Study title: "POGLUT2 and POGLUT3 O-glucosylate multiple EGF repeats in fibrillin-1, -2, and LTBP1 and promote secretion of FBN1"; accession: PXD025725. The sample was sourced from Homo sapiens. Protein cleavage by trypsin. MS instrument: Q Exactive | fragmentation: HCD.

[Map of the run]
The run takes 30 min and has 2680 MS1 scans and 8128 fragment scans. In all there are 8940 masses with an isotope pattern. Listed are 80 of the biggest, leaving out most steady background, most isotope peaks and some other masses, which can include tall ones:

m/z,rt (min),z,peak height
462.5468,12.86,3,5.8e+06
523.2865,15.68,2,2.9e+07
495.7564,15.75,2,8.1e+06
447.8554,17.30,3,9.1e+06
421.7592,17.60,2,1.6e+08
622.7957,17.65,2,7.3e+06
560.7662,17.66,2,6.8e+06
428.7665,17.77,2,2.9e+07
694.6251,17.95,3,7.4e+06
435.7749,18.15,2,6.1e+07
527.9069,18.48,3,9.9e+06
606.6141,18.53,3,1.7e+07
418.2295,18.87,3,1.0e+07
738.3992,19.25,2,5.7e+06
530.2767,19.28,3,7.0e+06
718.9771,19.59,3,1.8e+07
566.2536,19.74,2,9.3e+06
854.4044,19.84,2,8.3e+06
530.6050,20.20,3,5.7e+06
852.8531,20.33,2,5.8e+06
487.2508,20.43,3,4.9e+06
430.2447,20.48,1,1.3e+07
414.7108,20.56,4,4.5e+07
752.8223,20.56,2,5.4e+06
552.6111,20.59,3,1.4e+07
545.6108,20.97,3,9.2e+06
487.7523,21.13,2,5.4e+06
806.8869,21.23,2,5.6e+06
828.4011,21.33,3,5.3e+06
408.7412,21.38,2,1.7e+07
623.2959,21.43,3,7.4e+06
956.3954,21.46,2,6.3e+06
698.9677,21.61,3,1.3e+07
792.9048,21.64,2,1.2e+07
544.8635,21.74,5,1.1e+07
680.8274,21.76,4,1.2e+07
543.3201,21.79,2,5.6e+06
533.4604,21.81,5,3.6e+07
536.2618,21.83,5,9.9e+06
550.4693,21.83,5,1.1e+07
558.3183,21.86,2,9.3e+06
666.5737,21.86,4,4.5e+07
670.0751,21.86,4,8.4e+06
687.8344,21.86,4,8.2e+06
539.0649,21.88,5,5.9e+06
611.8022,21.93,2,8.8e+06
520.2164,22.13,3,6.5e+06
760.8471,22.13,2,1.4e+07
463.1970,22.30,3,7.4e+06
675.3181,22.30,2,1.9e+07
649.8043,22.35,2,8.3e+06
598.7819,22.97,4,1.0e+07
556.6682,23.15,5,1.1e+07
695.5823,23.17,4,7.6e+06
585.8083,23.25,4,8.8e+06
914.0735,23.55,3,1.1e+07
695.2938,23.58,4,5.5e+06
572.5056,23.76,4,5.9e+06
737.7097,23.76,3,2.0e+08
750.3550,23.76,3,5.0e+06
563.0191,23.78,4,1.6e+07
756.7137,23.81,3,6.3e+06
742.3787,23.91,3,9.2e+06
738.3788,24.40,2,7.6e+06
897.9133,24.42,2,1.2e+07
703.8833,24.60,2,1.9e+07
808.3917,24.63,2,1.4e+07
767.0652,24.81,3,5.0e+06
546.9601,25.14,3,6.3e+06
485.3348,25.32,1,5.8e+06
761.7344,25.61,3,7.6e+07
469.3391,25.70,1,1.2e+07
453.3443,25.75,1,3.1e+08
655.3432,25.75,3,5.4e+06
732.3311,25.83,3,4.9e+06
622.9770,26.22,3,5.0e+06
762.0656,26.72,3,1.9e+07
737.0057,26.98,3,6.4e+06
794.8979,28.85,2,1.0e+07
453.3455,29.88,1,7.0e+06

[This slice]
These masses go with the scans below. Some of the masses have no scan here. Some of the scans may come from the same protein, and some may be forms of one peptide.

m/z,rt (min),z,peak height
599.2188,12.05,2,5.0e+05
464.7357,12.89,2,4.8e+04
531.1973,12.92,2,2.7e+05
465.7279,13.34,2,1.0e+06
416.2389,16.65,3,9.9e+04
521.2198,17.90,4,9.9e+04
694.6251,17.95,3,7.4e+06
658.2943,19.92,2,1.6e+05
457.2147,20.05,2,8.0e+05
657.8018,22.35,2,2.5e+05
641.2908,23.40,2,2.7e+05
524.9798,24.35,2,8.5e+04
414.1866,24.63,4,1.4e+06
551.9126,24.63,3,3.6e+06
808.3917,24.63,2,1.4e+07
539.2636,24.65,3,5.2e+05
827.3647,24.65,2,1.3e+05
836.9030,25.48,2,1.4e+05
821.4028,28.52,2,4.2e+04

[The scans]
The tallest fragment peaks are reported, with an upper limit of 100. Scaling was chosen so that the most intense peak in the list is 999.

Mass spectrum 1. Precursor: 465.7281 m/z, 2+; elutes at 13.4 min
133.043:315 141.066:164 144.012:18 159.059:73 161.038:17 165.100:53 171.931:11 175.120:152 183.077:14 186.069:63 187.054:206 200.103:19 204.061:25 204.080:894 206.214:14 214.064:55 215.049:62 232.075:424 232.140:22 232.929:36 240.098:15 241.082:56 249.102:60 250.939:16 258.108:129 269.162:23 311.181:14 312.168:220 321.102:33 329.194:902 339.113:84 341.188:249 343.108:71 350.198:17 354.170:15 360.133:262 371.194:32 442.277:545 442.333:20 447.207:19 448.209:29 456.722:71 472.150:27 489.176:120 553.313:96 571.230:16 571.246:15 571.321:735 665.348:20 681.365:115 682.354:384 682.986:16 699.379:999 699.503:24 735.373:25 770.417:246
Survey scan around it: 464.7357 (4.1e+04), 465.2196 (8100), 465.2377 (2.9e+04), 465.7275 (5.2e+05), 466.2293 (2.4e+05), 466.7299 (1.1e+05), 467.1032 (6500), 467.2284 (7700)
Peak annotations: 175.12: y1 +R; 232.14: y2 +G; 329.19: y3 +P; 442.28: y4 +L; 571.32: y5 +E; 699.38: y6 +Q; 770.42: y7 +A; 232.08: b2 +C[Carbamidomethyl]A; 360.13: b3 +Q; 489.18: b4 +E; 311.18: y3-18; 312.17: y3-17; 553.31: y5-18; 681.37: y6-18; 682.35: y6-17; 341.19: y6-18^2; 214.06: b2-18; 343.11: b3-17; 472.15: b4-17; 133.04: a1; 204.08: a2; 456.72: p-18^2; 200.10: int(AQ); 240.10: int(QE-18); 258.11: int(QE); 371.19: int(QEL)
Proposed peptides: {"C[Carbamidomethyl]AQELPGR": 0.99}
From: Fibrillin-2 (FBN2, P35556)

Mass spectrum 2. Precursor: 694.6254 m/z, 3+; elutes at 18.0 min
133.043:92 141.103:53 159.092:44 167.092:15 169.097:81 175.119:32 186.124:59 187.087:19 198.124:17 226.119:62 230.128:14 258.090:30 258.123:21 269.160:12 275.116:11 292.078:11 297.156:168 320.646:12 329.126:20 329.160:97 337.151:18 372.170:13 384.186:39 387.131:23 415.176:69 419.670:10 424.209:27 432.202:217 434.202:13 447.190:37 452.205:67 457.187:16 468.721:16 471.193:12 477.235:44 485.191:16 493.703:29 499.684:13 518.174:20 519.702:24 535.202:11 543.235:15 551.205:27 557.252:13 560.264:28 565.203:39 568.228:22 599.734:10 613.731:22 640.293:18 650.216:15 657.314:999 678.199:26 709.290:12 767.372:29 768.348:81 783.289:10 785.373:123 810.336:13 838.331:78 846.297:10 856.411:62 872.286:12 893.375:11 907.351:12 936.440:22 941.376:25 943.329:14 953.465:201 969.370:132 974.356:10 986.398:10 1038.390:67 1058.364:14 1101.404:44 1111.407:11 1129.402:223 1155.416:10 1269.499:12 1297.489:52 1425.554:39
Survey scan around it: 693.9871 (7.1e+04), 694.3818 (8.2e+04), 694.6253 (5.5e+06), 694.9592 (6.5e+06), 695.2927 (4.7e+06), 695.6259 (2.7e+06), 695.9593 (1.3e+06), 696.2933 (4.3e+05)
Peak annotations: 175.12: y1 +R; 432.20: y3 +PC[Carbamidomethyl]; 560.26: y4 +Q; 657.31: y5 +P; 329.16: y5^2; 785.37: y6 +Q; 856.41: y7 +A; 953.47: y8 +P; 477.24: y8^2; 557.25: y9^2 +C[Carbamidomethyl]; 258.12: b2 +AW; 452.21: b4 +GH; 709.29: b6 +PC[Carbamidomethyl]; 838.33: b7 +E; 419.67: b7^2; 969.37: b8 +M; 485.19: b8^2; 1129.40: b9 +C[Carbamidomethyl]; 565.20: b9^2; 613.73: b10^2 +P; 1297.49: b11 +A; 1425.55: b12 +Q; 415.18: y3-17; 543.24: y4-17; 640.29: y5-17; 320.65: y5-17^2; 768.35: y6-17; 936.44: y8-17; 468.72: y8-17^2; 230.13: a2; 424.21: a4; 810.34: a7; 941.38: a8; 1101.40: a9; 1269.50: a11; 141.10: int(PA-28); 169.10: int(PA); 198.12: int(QP-28); 226.12: int(QP); 258.09: int(PC[Carbamidomethyl]); 292.08: int(MC[Carbamidomethyl]); 297.16: int(PAQ); 329.13: int(C[Carbamidomethyl]PA); 387.13: int(PC[Carbamidomethyl]E); 457.19: int(C[Carbamidomethyl]PAQ); 518.17: int(PC[Carbamidomethyl]EM); 133.04: imm(C(cam)); 159.09: imm(W)
Proposed peptides: {"AWGHPC[Carbamidomethyl]EMC[Carbamidomethyl]PAQPQPC[Carbamidomethyl]R": 0.99}
From: Fibrillin-2 (FBN2, P35556)

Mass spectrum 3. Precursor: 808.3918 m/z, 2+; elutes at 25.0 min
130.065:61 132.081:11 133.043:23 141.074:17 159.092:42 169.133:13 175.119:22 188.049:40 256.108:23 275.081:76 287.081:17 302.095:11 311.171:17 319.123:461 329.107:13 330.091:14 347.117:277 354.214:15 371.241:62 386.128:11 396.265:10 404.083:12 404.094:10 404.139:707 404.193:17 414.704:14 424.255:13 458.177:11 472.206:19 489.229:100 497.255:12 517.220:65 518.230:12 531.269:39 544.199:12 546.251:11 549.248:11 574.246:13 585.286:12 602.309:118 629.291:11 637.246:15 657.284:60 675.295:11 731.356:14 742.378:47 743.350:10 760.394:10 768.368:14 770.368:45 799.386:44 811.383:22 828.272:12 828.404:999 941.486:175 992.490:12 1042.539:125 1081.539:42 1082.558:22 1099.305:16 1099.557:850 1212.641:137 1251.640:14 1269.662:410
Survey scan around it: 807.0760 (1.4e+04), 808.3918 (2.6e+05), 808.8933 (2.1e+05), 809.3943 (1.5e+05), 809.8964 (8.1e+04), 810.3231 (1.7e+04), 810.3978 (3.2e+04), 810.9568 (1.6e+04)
Peak annotations: 175.12: y1 +R; 371.24: y3 +PV; 531.27: y4 +C[Carbamidomethyl]; 602.31: y5 +A; 731.36: y6 +E; 828.40: y7 +P; 414.70: y7^2; 941.49: y8 +I; 1042.54: y9 +T; 1099.56: y10 +G; 1212.64: y11 +I; 1269.66: y12 +G; 347.12: b2 +C[Carbamidomethyl]W; 404.14: b3 +G; 517.22: b4 +I; 574.25: b5 +G; 675.30: b6 +T; 354.21: y3-17; 585.29: y5-17; 811.38: y7-17; 1081.54: y10-18; 1251.64: y12-18; 329.11: b2-18; 386.13: b3-18; 657.28: b6-18; 770.37: b7-18; 133.04: a1; 319.12: a2; 489.23: a4; 546.25: a5; 799.39: p-18^2; 159.09: imm(W)
Proposed peptides: {"C[Carbamidomethyl]WGIGTIPEAC[Carbamidomethyl]PVR": 0.99}
From: Fibrillin-2 (FBN2, P35556)

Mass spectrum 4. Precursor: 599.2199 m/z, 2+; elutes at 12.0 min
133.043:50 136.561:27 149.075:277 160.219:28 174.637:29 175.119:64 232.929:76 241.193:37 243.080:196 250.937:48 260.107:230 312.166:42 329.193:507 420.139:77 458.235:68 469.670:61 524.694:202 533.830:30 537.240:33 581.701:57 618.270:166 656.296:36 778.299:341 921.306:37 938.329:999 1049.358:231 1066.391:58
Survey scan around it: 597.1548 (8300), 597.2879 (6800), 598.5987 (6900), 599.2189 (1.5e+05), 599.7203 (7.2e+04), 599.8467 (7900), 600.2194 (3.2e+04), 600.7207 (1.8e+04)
Peak annotations: 175.12: y1 +R; 329.19: y3 +PG; 458.24: y4 +E; 618.27: y5 +C[Carbamidomethyl]; 778.30: y6 +C[Carbamidomethyl]; 938.33: y7 +C[Carbamidomethyl]; 469.67: y7^2; 1066.39: y8 +Q; 260.11: b2 +MQ; 420.14: b3 +C[Carbamidomethyl]; 312.17: y3-17; 921.31: y7-17; 1049.36: y8-17; 524.69: y8-18^2; 243.08: b2-17; 133.04: imm(C(cam))
Proposed peptides: {"MQC[Carbamidomethyl]C[Carbamidomethyl]C[Carbamidomethyl]EPGR": 0.99}
From: Fibrillin-2 (FBN2, P35556)

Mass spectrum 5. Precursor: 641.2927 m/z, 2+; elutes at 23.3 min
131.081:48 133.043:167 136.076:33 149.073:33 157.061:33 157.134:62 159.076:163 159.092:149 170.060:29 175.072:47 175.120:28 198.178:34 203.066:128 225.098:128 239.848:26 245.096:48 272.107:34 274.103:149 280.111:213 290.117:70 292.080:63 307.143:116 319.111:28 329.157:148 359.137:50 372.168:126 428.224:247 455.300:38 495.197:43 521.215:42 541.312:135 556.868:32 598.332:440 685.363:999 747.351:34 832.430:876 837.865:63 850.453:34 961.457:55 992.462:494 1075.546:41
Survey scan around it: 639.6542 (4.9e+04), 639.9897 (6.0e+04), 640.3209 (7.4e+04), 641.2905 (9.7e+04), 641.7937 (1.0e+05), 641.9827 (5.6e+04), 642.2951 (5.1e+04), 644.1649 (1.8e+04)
Peak annotations: 175.12: y1 +R; 329.16: y3 +N[Ammonia-loss]G; 428.22: y4 +V; 541.31: y5 +L; 598.33: y6 +G; 685.36: y7 +S; 832.43: y8 +F; 992.46: y9 +C[Carbamidomethyl]; 159.08: b2 +TG; 290.12: b3 +M; 272.11: b3-18; 131.08: a2; 292.08: int(MC[Carbamidomethyl]); 133.04: imm(C(cam))
Proposed peptides: {"TGMC[Carbamidomethyl]FSGLVN[Ammonia-loss]GR": 0.75}
From: Fibrillin-2 (FBN2, P35556), if the peptide is right

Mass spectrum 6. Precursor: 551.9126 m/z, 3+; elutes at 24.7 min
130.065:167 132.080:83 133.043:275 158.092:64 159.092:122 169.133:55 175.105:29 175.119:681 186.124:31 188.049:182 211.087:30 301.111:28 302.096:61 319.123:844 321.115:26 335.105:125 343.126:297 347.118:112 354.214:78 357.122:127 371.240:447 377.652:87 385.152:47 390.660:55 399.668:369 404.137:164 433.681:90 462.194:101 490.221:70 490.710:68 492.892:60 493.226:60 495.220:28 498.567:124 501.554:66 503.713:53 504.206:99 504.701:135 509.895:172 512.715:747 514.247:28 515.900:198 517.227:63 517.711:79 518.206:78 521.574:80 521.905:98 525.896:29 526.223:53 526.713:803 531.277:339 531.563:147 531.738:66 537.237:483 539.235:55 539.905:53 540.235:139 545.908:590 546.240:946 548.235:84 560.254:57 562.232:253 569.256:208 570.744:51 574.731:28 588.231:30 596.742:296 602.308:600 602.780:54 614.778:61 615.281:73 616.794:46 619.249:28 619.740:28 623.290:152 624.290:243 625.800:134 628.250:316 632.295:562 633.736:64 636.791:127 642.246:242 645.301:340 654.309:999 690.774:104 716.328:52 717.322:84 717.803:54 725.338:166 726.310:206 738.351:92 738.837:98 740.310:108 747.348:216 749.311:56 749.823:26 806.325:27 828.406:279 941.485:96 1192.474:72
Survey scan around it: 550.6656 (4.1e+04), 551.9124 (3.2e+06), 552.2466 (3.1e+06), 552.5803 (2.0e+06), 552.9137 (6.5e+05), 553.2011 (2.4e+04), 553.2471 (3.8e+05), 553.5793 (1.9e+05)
Compared with scan 3, the neutral mass is about 37.95 Da heavier. Shared peaks include scan 3's b2, b3, b4, y1, y3 and y5. Moved by the same mass, divided by the ion's charge: that scan's y7^2 to 433.68.
Peak annotations: 175.12: y1 +R; 371.24: y3 +PV; 186.12: y3^2; 602.31: y5 +AC[Carbamidomethyl]; 385.15: y6^2 +E[Cation:Ca]; 433.68: y7^2 +P; 490.22: y8^2 +I; 569.26: y10^2 +GT; 625.80: y11^2 +I; 654.31: y12^2 +G; 747.35: y13^2 +W; 498.57: y13^3; 347.12: b2 +C[Carbamidomethyl]W; 404.14: b3 +G; 517.23: b4 +I; 158.09: y1-17; 354.21: y3-17; 514.25: y4-17; 531.74: y9-18^2; 560.25: y10-18^2; 616.79: y11-18^2; 645.30: y12-18^2; 738.84: y13-17^2; 133.04: a1; 319.12: a2; 545.91: p-18^3; 546.24: p-17^3; 159.09: imm(W)
Proposed peptides: {"C[Carbamidomethyl]WGIGTIPEAC[Carbamidomethyl]PVR with a calcium ion in place of two protons (+37.947 Da); the site is not settled": 0.90}
From: Fibrillin-2 (FBN2, P35556)

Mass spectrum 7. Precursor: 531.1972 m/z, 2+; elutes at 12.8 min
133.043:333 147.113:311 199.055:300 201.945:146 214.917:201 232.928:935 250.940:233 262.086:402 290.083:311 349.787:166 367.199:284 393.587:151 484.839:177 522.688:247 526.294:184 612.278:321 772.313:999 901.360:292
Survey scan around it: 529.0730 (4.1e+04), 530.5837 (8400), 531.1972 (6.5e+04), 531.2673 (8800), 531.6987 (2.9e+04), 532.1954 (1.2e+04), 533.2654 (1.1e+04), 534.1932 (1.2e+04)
Peak annotations: 147.11: y1 +K; 367.20: y3 +GY; 612.28: y5 +NM; 772.31: y6 +C[Carbamidomethyl]; 901.36: y7 +E; 290.08: b2 +C[Carbamidomethyl]E; 133.04: a1; 262.09: a2; 522.69: p-17^2
Proposed peptides: {"C[Carbamidomethyl]EC[Carbamidomethyl]NMGYK": 0.99}
From: Fibrillin-2 (FBN2, P35556)

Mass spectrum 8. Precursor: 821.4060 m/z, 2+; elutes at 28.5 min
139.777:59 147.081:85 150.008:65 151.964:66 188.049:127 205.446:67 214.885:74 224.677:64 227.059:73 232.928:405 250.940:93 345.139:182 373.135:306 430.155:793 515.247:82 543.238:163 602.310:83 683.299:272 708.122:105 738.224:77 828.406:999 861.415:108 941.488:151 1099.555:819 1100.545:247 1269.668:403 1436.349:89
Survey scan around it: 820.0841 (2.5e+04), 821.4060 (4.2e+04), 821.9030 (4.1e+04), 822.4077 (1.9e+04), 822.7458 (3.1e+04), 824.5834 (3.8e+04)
Peak annotations: 602.31: y5; 828.41: y7 +PE; 941.49: y8 +I; 1099.56: y10 +GT; 1269.67: y12 +GI; 373.14: b2 +[Delta:H(2)C(2)]-C[Carbamidomethyl]W; 430.16: b3 +G; 543.24: b4 +I; 683.30: b6-18; 345.14: a2; 515.25: a4
Proposed peptides: {"[Delta:H(2)C(2)]-C[Carbamidomethyl]WGIGTIPEAC[Carbamidomethyl]PVR": 0.40}
From: Fibrillin-2 (FBN2, P35556), if the peptide is right

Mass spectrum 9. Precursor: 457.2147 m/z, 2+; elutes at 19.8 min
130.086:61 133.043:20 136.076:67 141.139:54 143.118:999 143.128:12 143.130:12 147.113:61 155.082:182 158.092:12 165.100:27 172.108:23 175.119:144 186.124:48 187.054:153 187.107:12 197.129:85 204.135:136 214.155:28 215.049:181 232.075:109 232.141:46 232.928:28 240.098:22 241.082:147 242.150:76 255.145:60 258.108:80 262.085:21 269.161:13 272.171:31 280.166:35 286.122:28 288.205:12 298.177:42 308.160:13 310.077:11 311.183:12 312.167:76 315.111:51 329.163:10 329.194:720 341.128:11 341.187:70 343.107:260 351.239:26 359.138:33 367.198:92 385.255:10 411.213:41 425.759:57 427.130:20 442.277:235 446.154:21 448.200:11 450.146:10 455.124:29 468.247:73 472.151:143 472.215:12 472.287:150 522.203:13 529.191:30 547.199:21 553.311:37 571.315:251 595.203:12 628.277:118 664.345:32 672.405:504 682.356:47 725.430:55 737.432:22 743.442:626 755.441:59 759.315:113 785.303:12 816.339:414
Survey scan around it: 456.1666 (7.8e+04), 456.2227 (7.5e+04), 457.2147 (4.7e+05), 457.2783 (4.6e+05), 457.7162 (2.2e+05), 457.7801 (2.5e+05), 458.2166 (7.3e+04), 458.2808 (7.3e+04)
Compared with scan 1, this peptide measures about 17.03 Da lighter. Shared peaks include that scan's y1, y2, y3, y4 and y5. Shifted by that mass: that scan's b2 to 215.05, b3 to 343.11, b4 to 472.15.
Peak annotations: 175.12: y1 +R; 232.14: y2 +G; 329.19: y3 +P; 442.28: y4 +L; 571.32: y5 +E; 215.05: b2 +C[Pyro-carbamidomethyl]A; 343.11: b3 +Q; 472.15: b4 +E; 158.09: y1-17; 311.18: y3-18; 312.17: y3-17; 553.31: y5-18; 682.36: y6-17; 341.19: y6-18^2; 455.12: b4-17; 187.05: a2; 315.11: a3; 468.25: int(QELP)
Proposed peptides: {"C[Pyro-carbamidomethyl]AQELPGR": 0.75}
From: Fibrillin-2 (FBN2, P35556), if the peptide is right

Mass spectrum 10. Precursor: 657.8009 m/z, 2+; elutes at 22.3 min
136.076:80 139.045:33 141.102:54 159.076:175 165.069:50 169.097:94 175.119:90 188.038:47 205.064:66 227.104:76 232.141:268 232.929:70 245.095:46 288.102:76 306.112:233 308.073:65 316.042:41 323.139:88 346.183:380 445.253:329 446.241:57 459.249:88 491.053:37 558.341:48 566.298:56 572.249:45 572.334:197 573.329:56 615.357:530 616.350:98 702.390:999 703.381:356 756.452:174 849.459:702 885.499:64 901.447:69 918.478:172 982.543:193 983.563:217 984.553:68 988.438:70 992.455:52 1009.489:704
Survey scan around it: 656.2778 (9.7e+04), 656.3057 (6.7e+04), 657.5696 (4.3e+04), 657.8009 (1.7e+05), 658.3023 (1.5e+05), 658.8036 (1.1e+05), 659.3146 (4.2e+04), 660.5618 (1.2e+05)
Peak annotations: 175.12: y1 +R; 232.14: y2 +G; 346.18: y3 +N; 445.25: y4 +V; 558.34: y5 +L; 615.36: y6 +G; 702.39: y7 +S; 849.46: y8 +F; 1009.49: y9 +C[Carbamidomethyl]; 159.08: b2 +TG; 306.11: b3 +M[Oxidation]; 992.46: y9-17; 288.10: b3-18; 205.06: int(GM[Oxidation]); 308.07: int(M[Oxidation]C[Carbamidomethyl])
Proposed peptides: {"TGM[Oxidation]C[Carbamidomethyl]FSGLVNGR": 0.99}
From: Fibrillin-2 (FBN2, P35556)

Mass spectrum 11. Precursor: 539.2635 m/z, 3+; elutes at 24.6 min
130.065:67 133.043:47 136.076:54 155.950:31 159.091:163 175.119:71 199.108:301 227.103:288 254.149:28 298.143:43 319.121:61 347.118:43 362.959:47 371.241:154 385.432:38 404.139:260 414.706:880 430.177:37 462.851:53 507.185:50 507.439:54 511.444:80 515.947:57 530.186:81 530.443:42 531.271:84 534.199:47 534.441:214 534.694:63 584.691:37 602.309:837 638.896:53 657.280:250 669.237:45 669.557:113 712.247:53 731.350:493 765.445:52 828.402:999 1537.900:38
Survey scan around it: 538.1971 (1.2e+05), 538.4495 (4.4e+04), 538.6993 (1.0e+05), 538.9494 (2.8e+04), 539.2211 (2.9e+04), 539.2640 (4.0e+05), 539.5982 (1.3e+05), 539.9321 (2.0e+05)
The same neutral mass as scan 3, in a different charge state and at about the same time. The peaks in common include that scan's b3, y1, y3, y4, y5, y6, y7 and y7^2.
Peak annotations: 175.12: y1 +R; 371.24: y3 +PV; 531.27: y4 +C[Carbamidomethyl]; 602.31: y5 +A; 731.35: y6 +E; 828.40: y7 +P; 414.71: y7^2; 347.12: b2 +C[Carbamidomethyl]W; 404.14: b3 +G; 657.28: b6-18; 133.04: a1; 319.12: a2; 199.11: int(PE-28); 227.10: int(PE); 298.14: int(PEA); 159.09: imm(W)
Proposed peptides: {"C[Carbamidomethyl]WGIGTIPEAC[Carbamidomethyl]PVR": 0.99}
From: Fibrillin-2 (FBN2, P35556)

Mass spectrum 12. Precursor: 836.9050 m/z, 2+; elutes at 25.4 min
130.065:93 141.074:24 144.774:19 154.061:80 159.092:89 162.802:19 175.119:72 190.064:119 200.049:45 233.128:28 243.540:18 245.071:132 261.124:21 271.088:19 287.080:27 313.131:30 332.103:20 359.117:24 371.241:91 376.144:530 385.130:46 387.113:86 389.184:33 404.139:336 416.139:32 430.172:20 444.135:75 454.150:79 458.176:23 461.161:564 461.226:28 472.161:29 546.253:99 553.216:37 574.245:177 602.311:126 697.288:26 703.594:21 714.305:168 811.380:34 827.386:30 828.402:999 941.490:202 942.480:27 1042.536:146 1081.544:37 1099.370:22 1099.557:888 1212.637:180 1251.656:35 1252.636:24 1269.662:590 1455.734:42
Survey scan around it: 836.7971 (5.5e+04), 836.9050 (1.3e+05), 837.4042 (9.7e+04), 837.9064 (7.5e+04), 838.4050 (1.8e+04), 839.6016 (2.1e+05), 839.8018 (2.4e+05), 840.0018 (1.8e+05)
Relative to scan 3, this peptide measures about 57.03 Da heavier. Shared peaks include scan 3's y3, y5, y7, y8, y9, y10, y11 and y12. Shifted by that mass: that scan's b2 to 404.14, b3 to 461.16, b4 to 574.25.
Peak annotations: 175.12: y1 +R; 371.24: y3 +PV; 602.31: y5 +AC[Carbamidomethyl]; 828.40: y7 +PE; 941.49: y8 +I; 1042.54: y9 +T; 1099.56: y10 +G; 1212.64: y11 +I; 1269.66: y12 +G; 1455.73: y13 +W; 404.14: b2 +[Carbamidomethyl]-C[Carbamidomethyl]W; 461.16: b3 +G; 574.25: b4 +I; 811.38: y7-17; 1081.54: y10-18; 1251.66: y12-18; 1252.64: y12-17; 714.31: b6-18; 827.39: b7-18; 190.06: a1; 376.14: a2; 546.25: a4; 159.09: imm(W)
Proposed peptides: {"[Carbamidomethyl]-C[Carbamidomethyl]WGIGTIPEAC[Carbamidomethyl]PVR": 0.85}
From: Fibrillin-2 (FBN2, P35556)

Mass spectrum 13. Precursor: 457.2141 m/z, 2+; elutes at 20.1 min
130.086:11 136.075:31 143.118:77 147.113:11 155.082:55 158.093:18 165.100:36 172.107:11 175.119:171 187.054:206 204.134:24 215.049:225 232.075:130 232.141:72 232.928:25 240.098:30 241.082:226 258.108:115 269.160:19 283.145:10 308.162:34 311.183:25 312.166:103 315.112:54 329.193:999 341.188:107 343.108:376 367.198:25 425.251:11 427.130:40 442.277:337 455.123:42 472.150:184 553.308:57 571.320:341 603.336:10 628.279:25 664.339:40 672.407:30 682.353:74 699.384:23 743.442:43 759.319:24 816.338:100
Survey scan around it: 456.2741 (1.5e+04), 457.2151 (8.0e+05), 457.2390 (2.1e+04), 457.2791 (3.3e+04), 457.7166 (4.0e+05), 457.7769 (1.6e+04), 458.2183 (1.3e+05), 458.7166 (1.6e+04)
Against scan 1, the neutral mass is about 17.03 Da lighter. Recurring here: that scan's y1, y2, y3, y4, y5 and y6. Moved by the same mass: that scan's b2 to 215.05, b3 to 343.11, b4 to 472.15.
Peak annotations: 175.12: y1 +R; 232.14: y2 +G; 329.19: y3 +P; 442.28: y4 +L; 571.32: y5 +E; 699.38: y6 +Q; 215.05: b2 +C[Pyro-carbamidomethyl]A; 343.11: b3 +Q; 472.15: b4 +E; 158.09: y1-17; 311.18: y3-18; 312.17: y3-17; 425.25: y4-17; 553.31: y5-18; 682.35: y6-17; 341.19: y6-18^2; 455.12: b4-17; 187.05: a2; 315.11: a3; 155.08: int(PG); 240.10: int(QE-18); 258.11: int(QE)
Proposed peptides: {"C[Pyro-carbamidomethyl]AQELPGR": 0.75}
From: Fibrillin-2 (FBN2, P35556), if the peptide is right

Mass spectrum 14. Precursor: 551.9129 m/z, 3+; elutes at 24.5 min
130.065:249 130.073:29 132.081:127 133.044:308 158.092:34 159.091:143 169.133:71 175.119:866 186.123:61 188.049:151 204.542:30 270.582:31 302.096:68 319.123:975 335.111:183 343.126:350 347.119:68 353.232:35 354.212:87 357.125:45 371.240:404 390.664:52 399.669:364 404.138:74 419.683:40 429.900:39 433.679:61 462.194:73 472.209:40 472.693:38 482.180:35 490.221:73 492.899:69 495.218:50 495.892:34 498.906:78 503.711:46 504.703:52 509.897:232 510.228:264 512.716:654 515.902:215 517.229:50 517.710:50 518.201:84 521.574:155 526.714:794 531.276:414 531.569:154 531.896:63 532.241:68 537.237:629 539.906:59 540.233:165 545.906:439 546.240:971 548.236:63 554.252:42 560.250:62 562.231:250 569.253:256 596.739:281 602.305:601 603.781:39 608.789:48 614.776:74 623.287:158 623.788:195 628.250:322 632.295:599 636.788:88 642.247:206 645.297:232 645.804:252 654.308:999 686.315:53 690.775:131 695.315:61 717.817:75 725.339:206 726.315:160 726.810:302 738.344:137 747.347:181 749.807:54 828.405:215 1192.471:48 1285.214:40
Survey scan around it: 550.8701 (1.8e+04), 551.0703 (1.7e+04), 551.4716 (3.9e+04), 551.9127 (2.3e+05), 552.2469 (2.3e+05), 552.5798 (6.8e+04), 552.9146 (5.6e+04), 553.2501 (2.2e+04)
The same precursor as scan 6 and at about the same time. Shared peaks include that scan's y3, y3^2, y5, y7^2, y8^2, y10^2, y12^2 and y13^2.
Peak annotations: 175.12: y1 +R; 371.24: y3 +PV; 186.12: y3^2; 531.28: y4 +C[Carbamidomethyl]; 602.31: y5 +A; 433.68: y7^2 +PE[Cation:Ca]; 490.22: y8^2 +I; 569.25: y10^2 +GT; 654.31: y12^2 +GI; 747.35: y13^2 +W; 347.12: b2 +C[Carbamidomethyl]W; 404.14: b3 +G; 517.23: b4 +I; 158.09: y1-17; 353.23: y3-18; 354.21: y3-17; 560.25: y10-18^2; 645.30: y12-18^2; 645.80: y12-17^2; 738.34: y13-18^2; 133.04: a1; 319.12: a2; 545.91: p-18^3; 546.24: p-17^3; 159.09: imm(W)
Proposed peptides: {"C[Carbamidomethyl]WGIGTIPEAC[Carbamidomethyl]PVR with a calcium ion in place of two protons (+37.947 Da); the site is not settled": 0.90}
From: Fibrillin-2 (FBN2, P35556)

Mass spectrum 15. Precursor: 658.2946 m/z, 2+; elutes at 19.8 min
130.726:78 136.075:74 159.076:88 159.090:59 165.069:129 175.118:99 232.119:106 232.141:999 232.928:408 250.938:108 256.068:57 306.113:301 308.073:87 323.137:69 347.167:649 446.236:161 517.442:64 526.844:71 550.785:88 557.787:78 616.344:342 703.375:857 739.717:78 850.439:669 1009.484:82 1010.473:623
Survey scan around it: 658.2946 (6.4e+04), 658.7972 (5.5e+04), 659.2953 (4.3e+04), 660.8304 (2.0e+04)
Against scan 10, this peptide measures about 0.99 Da heavier. Recurring here: scan 10's b2, b3, y1 and y2. Moved by the same mass: that scan's y3 to 347.17, y4 to 446.24, y6 to 616.34, y7 to 703.38, y8 to 850.44.
Peak annotations: 175.12: y1 +R; 232.14: y2 +G; 347.17: y3 +N[Deamidated]; 446.24: y4 +V; 616.34: y6 +GL; 703.38: y7 +S; 850.44: y8 +F; 1010.47: y9 +C[Carbamidomethyl]; 159.08: b2 +TG; 306.11: b3 +M[Oxidation]; 308.07: int(M[Oxidation]C[Carbamidomethyl])
Proposed peptides: {"TGM[Oxidation]C[Carbamidomethyl]FSGLVN[Deamidated]GR": 0.99}
From: Fibrillin-2 (FBN2, P35556)

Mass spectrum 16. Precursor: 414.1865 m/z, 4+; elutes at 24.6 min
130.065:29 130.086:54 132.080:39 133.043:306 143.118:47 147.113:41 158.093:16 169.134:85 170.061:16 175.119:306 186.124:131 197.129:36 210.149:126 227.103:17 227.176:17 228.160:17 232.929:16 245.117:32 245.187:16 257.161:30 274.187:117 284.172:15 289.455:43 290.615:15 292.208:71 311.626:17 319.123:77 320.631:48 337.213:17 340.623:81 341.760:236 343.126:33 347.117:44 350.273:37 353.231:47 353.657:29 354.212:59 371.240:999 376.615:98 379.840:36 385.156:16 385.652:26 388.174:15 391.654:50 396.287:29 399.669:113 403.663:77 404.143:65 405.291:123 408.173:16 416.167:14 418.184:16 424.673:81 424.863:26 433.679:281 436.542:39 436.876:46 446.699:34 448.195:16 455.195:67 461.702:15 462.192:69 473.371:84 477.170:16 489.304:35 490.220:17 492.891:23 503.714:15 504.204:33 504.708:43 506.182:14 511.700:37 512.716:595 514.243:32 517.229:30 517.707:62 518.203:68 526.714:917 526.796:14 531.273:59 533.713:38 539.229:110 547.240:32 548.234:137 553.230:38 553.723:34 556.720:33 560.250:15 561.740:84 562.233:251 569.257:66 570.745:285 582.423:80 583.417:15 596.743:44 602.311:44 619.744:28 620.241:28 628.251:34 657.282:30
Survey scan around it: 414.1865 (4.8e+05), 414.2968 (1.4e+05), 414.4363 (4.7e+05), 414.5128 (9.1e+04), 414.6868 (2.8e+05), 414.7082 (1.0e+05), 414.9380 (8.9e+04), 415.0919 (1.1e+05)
Same neutral mass as scan 14, at another charge and at about the same time. The peaks in common include that scan's y1, y3, y3^2, y4, y5, y7^2, y8^2 and y10^2.
Peak annotations: 175.12: y1 +R; 274.19: y2 +V; 371.24: y3 +P; 186.12: y3^2; 531.27: y4 +C[Carbamidomethyl]; 602.31: y5 +A; 385.16: y6^2 +E[Cation:Ca]; 433.68: y7^2 +P; 490.22: y8^2 +I; 569.26: y10^2 +GT; 347.12: b2 +C[Carbamidomethyl]W; 404.14: b3 +G; 517.23: b4 +I; 158.09: y1-17; 257.16: y2-17; 353.23: y3-18; 354.21: y3-17; 514.24: y4-17; 424.67: y7-18^2; 560.25: y10-18^2; 657.28: b6-18; 133.04: a1; 319.12: a2
Proposed peptides: {"C[Carbamidomethyl]WGIGTIPEAC[Carbamidomethyl]PVR and a calcium ion in place of two protons (+37.947 Da), position not fixed by the fragments": 0.90}
From: Fibrillin-2 (FBN2, P35556)

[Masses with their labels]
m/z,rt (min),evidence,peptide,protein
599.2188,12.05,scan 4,MQC[Carbamidomethyl]C[Carbamidomethyl]C[Carbamidomethyl]EPGR,FBN2
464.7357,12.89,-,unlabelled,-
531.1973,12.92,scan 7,C[Carbamidomethyl]EC[Carbamidomethyl]NMGYK,FBN2
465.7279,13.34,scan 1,C[Carbamidomethyl]AQELPGR,FBN2
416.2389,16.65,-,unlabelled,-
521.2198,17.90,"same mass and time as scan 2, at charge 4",AWGHPC[Carbamidomethyl]EMC[Carbamidomethyl]PAQPQPC[Carbamidomethyl]R,FBN2
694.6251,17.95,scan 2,AWGHPC[Carbamidomethyl]EMC[Carbamidomethyl]PAQPQPC[Carbamidomethyl]R,FBN2
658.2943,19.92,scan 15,TGM[Oxidation]C[Carbamidomethyl]FSGLVN[Deamidated]GR,FBN2
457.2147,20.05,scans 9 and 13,C[Pyro-carbamidomethyl]AQELPGR (uncertain),"FBN2, if the peptide is right"
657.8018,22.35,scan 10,TGM[Oxidation]C[Carbamidomethyl]FSGLVNGR,FBN2
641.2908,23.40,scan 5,TGMC[Carbamidomethyl]FSGLVN[Ammonia-loss]GR (uncertain),"FBN2, if the peptide is right"
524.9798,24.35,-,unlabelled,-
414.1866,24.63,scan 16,C[Carbamidomethyl]WGIGTIPEAC[Carbamidomethyl]PVR with a calcium ion in place of two protons (+37.947 Da); the site is not settled,FBN2
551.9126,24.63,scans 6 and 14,"C[Carbamidomethyl]WGIGTIPEAC[Carbamidomethyl]PVR, carrying a calcium ion in place of two protons (+37.947 Da) at an undetermined site",FBN2
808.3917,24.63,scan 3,C[Carbamidomethyl]WGIGTIPEAC[Carbamidomethyl]PVR,FBN2
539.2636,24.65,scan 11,C[Carbamidomethyl]WGIGTIPEAC[Carbamidomethyl]PVR,FBN2
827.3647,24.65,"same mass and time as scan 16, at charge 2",C[Carbamidomethyl]WGIGTIPEAC[Carbamidomethyl]PVR with a calcium ion in place of two protons (+37.947 Da); the site is not settled,FBN2
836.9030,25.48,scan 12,[Carbamidomethyl]-C[Carbamidomethyl]WGIGTIPEAC[Carbamidomethyl]PVR,FBN2
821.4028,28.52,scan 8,[Delta:H(2)C(2)]-C[Carbamidomethyl]WGIGTIPEAC[Carbamidomethyl]PVR (only a guess),"FBN2, if the peptide is right"

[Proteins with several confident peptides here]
- Scans 1, 2, 3, 4, 6, 7, 10, 11, 12, 14, 15 and 16: 6 peptides of Fibrillin-2 (FBN2, P35556). These scans cover residues 246-262, 363-382, 386-408 and 519-526 of its 2912 residues. Scans 5, 8, 9 and 13 may belong here too.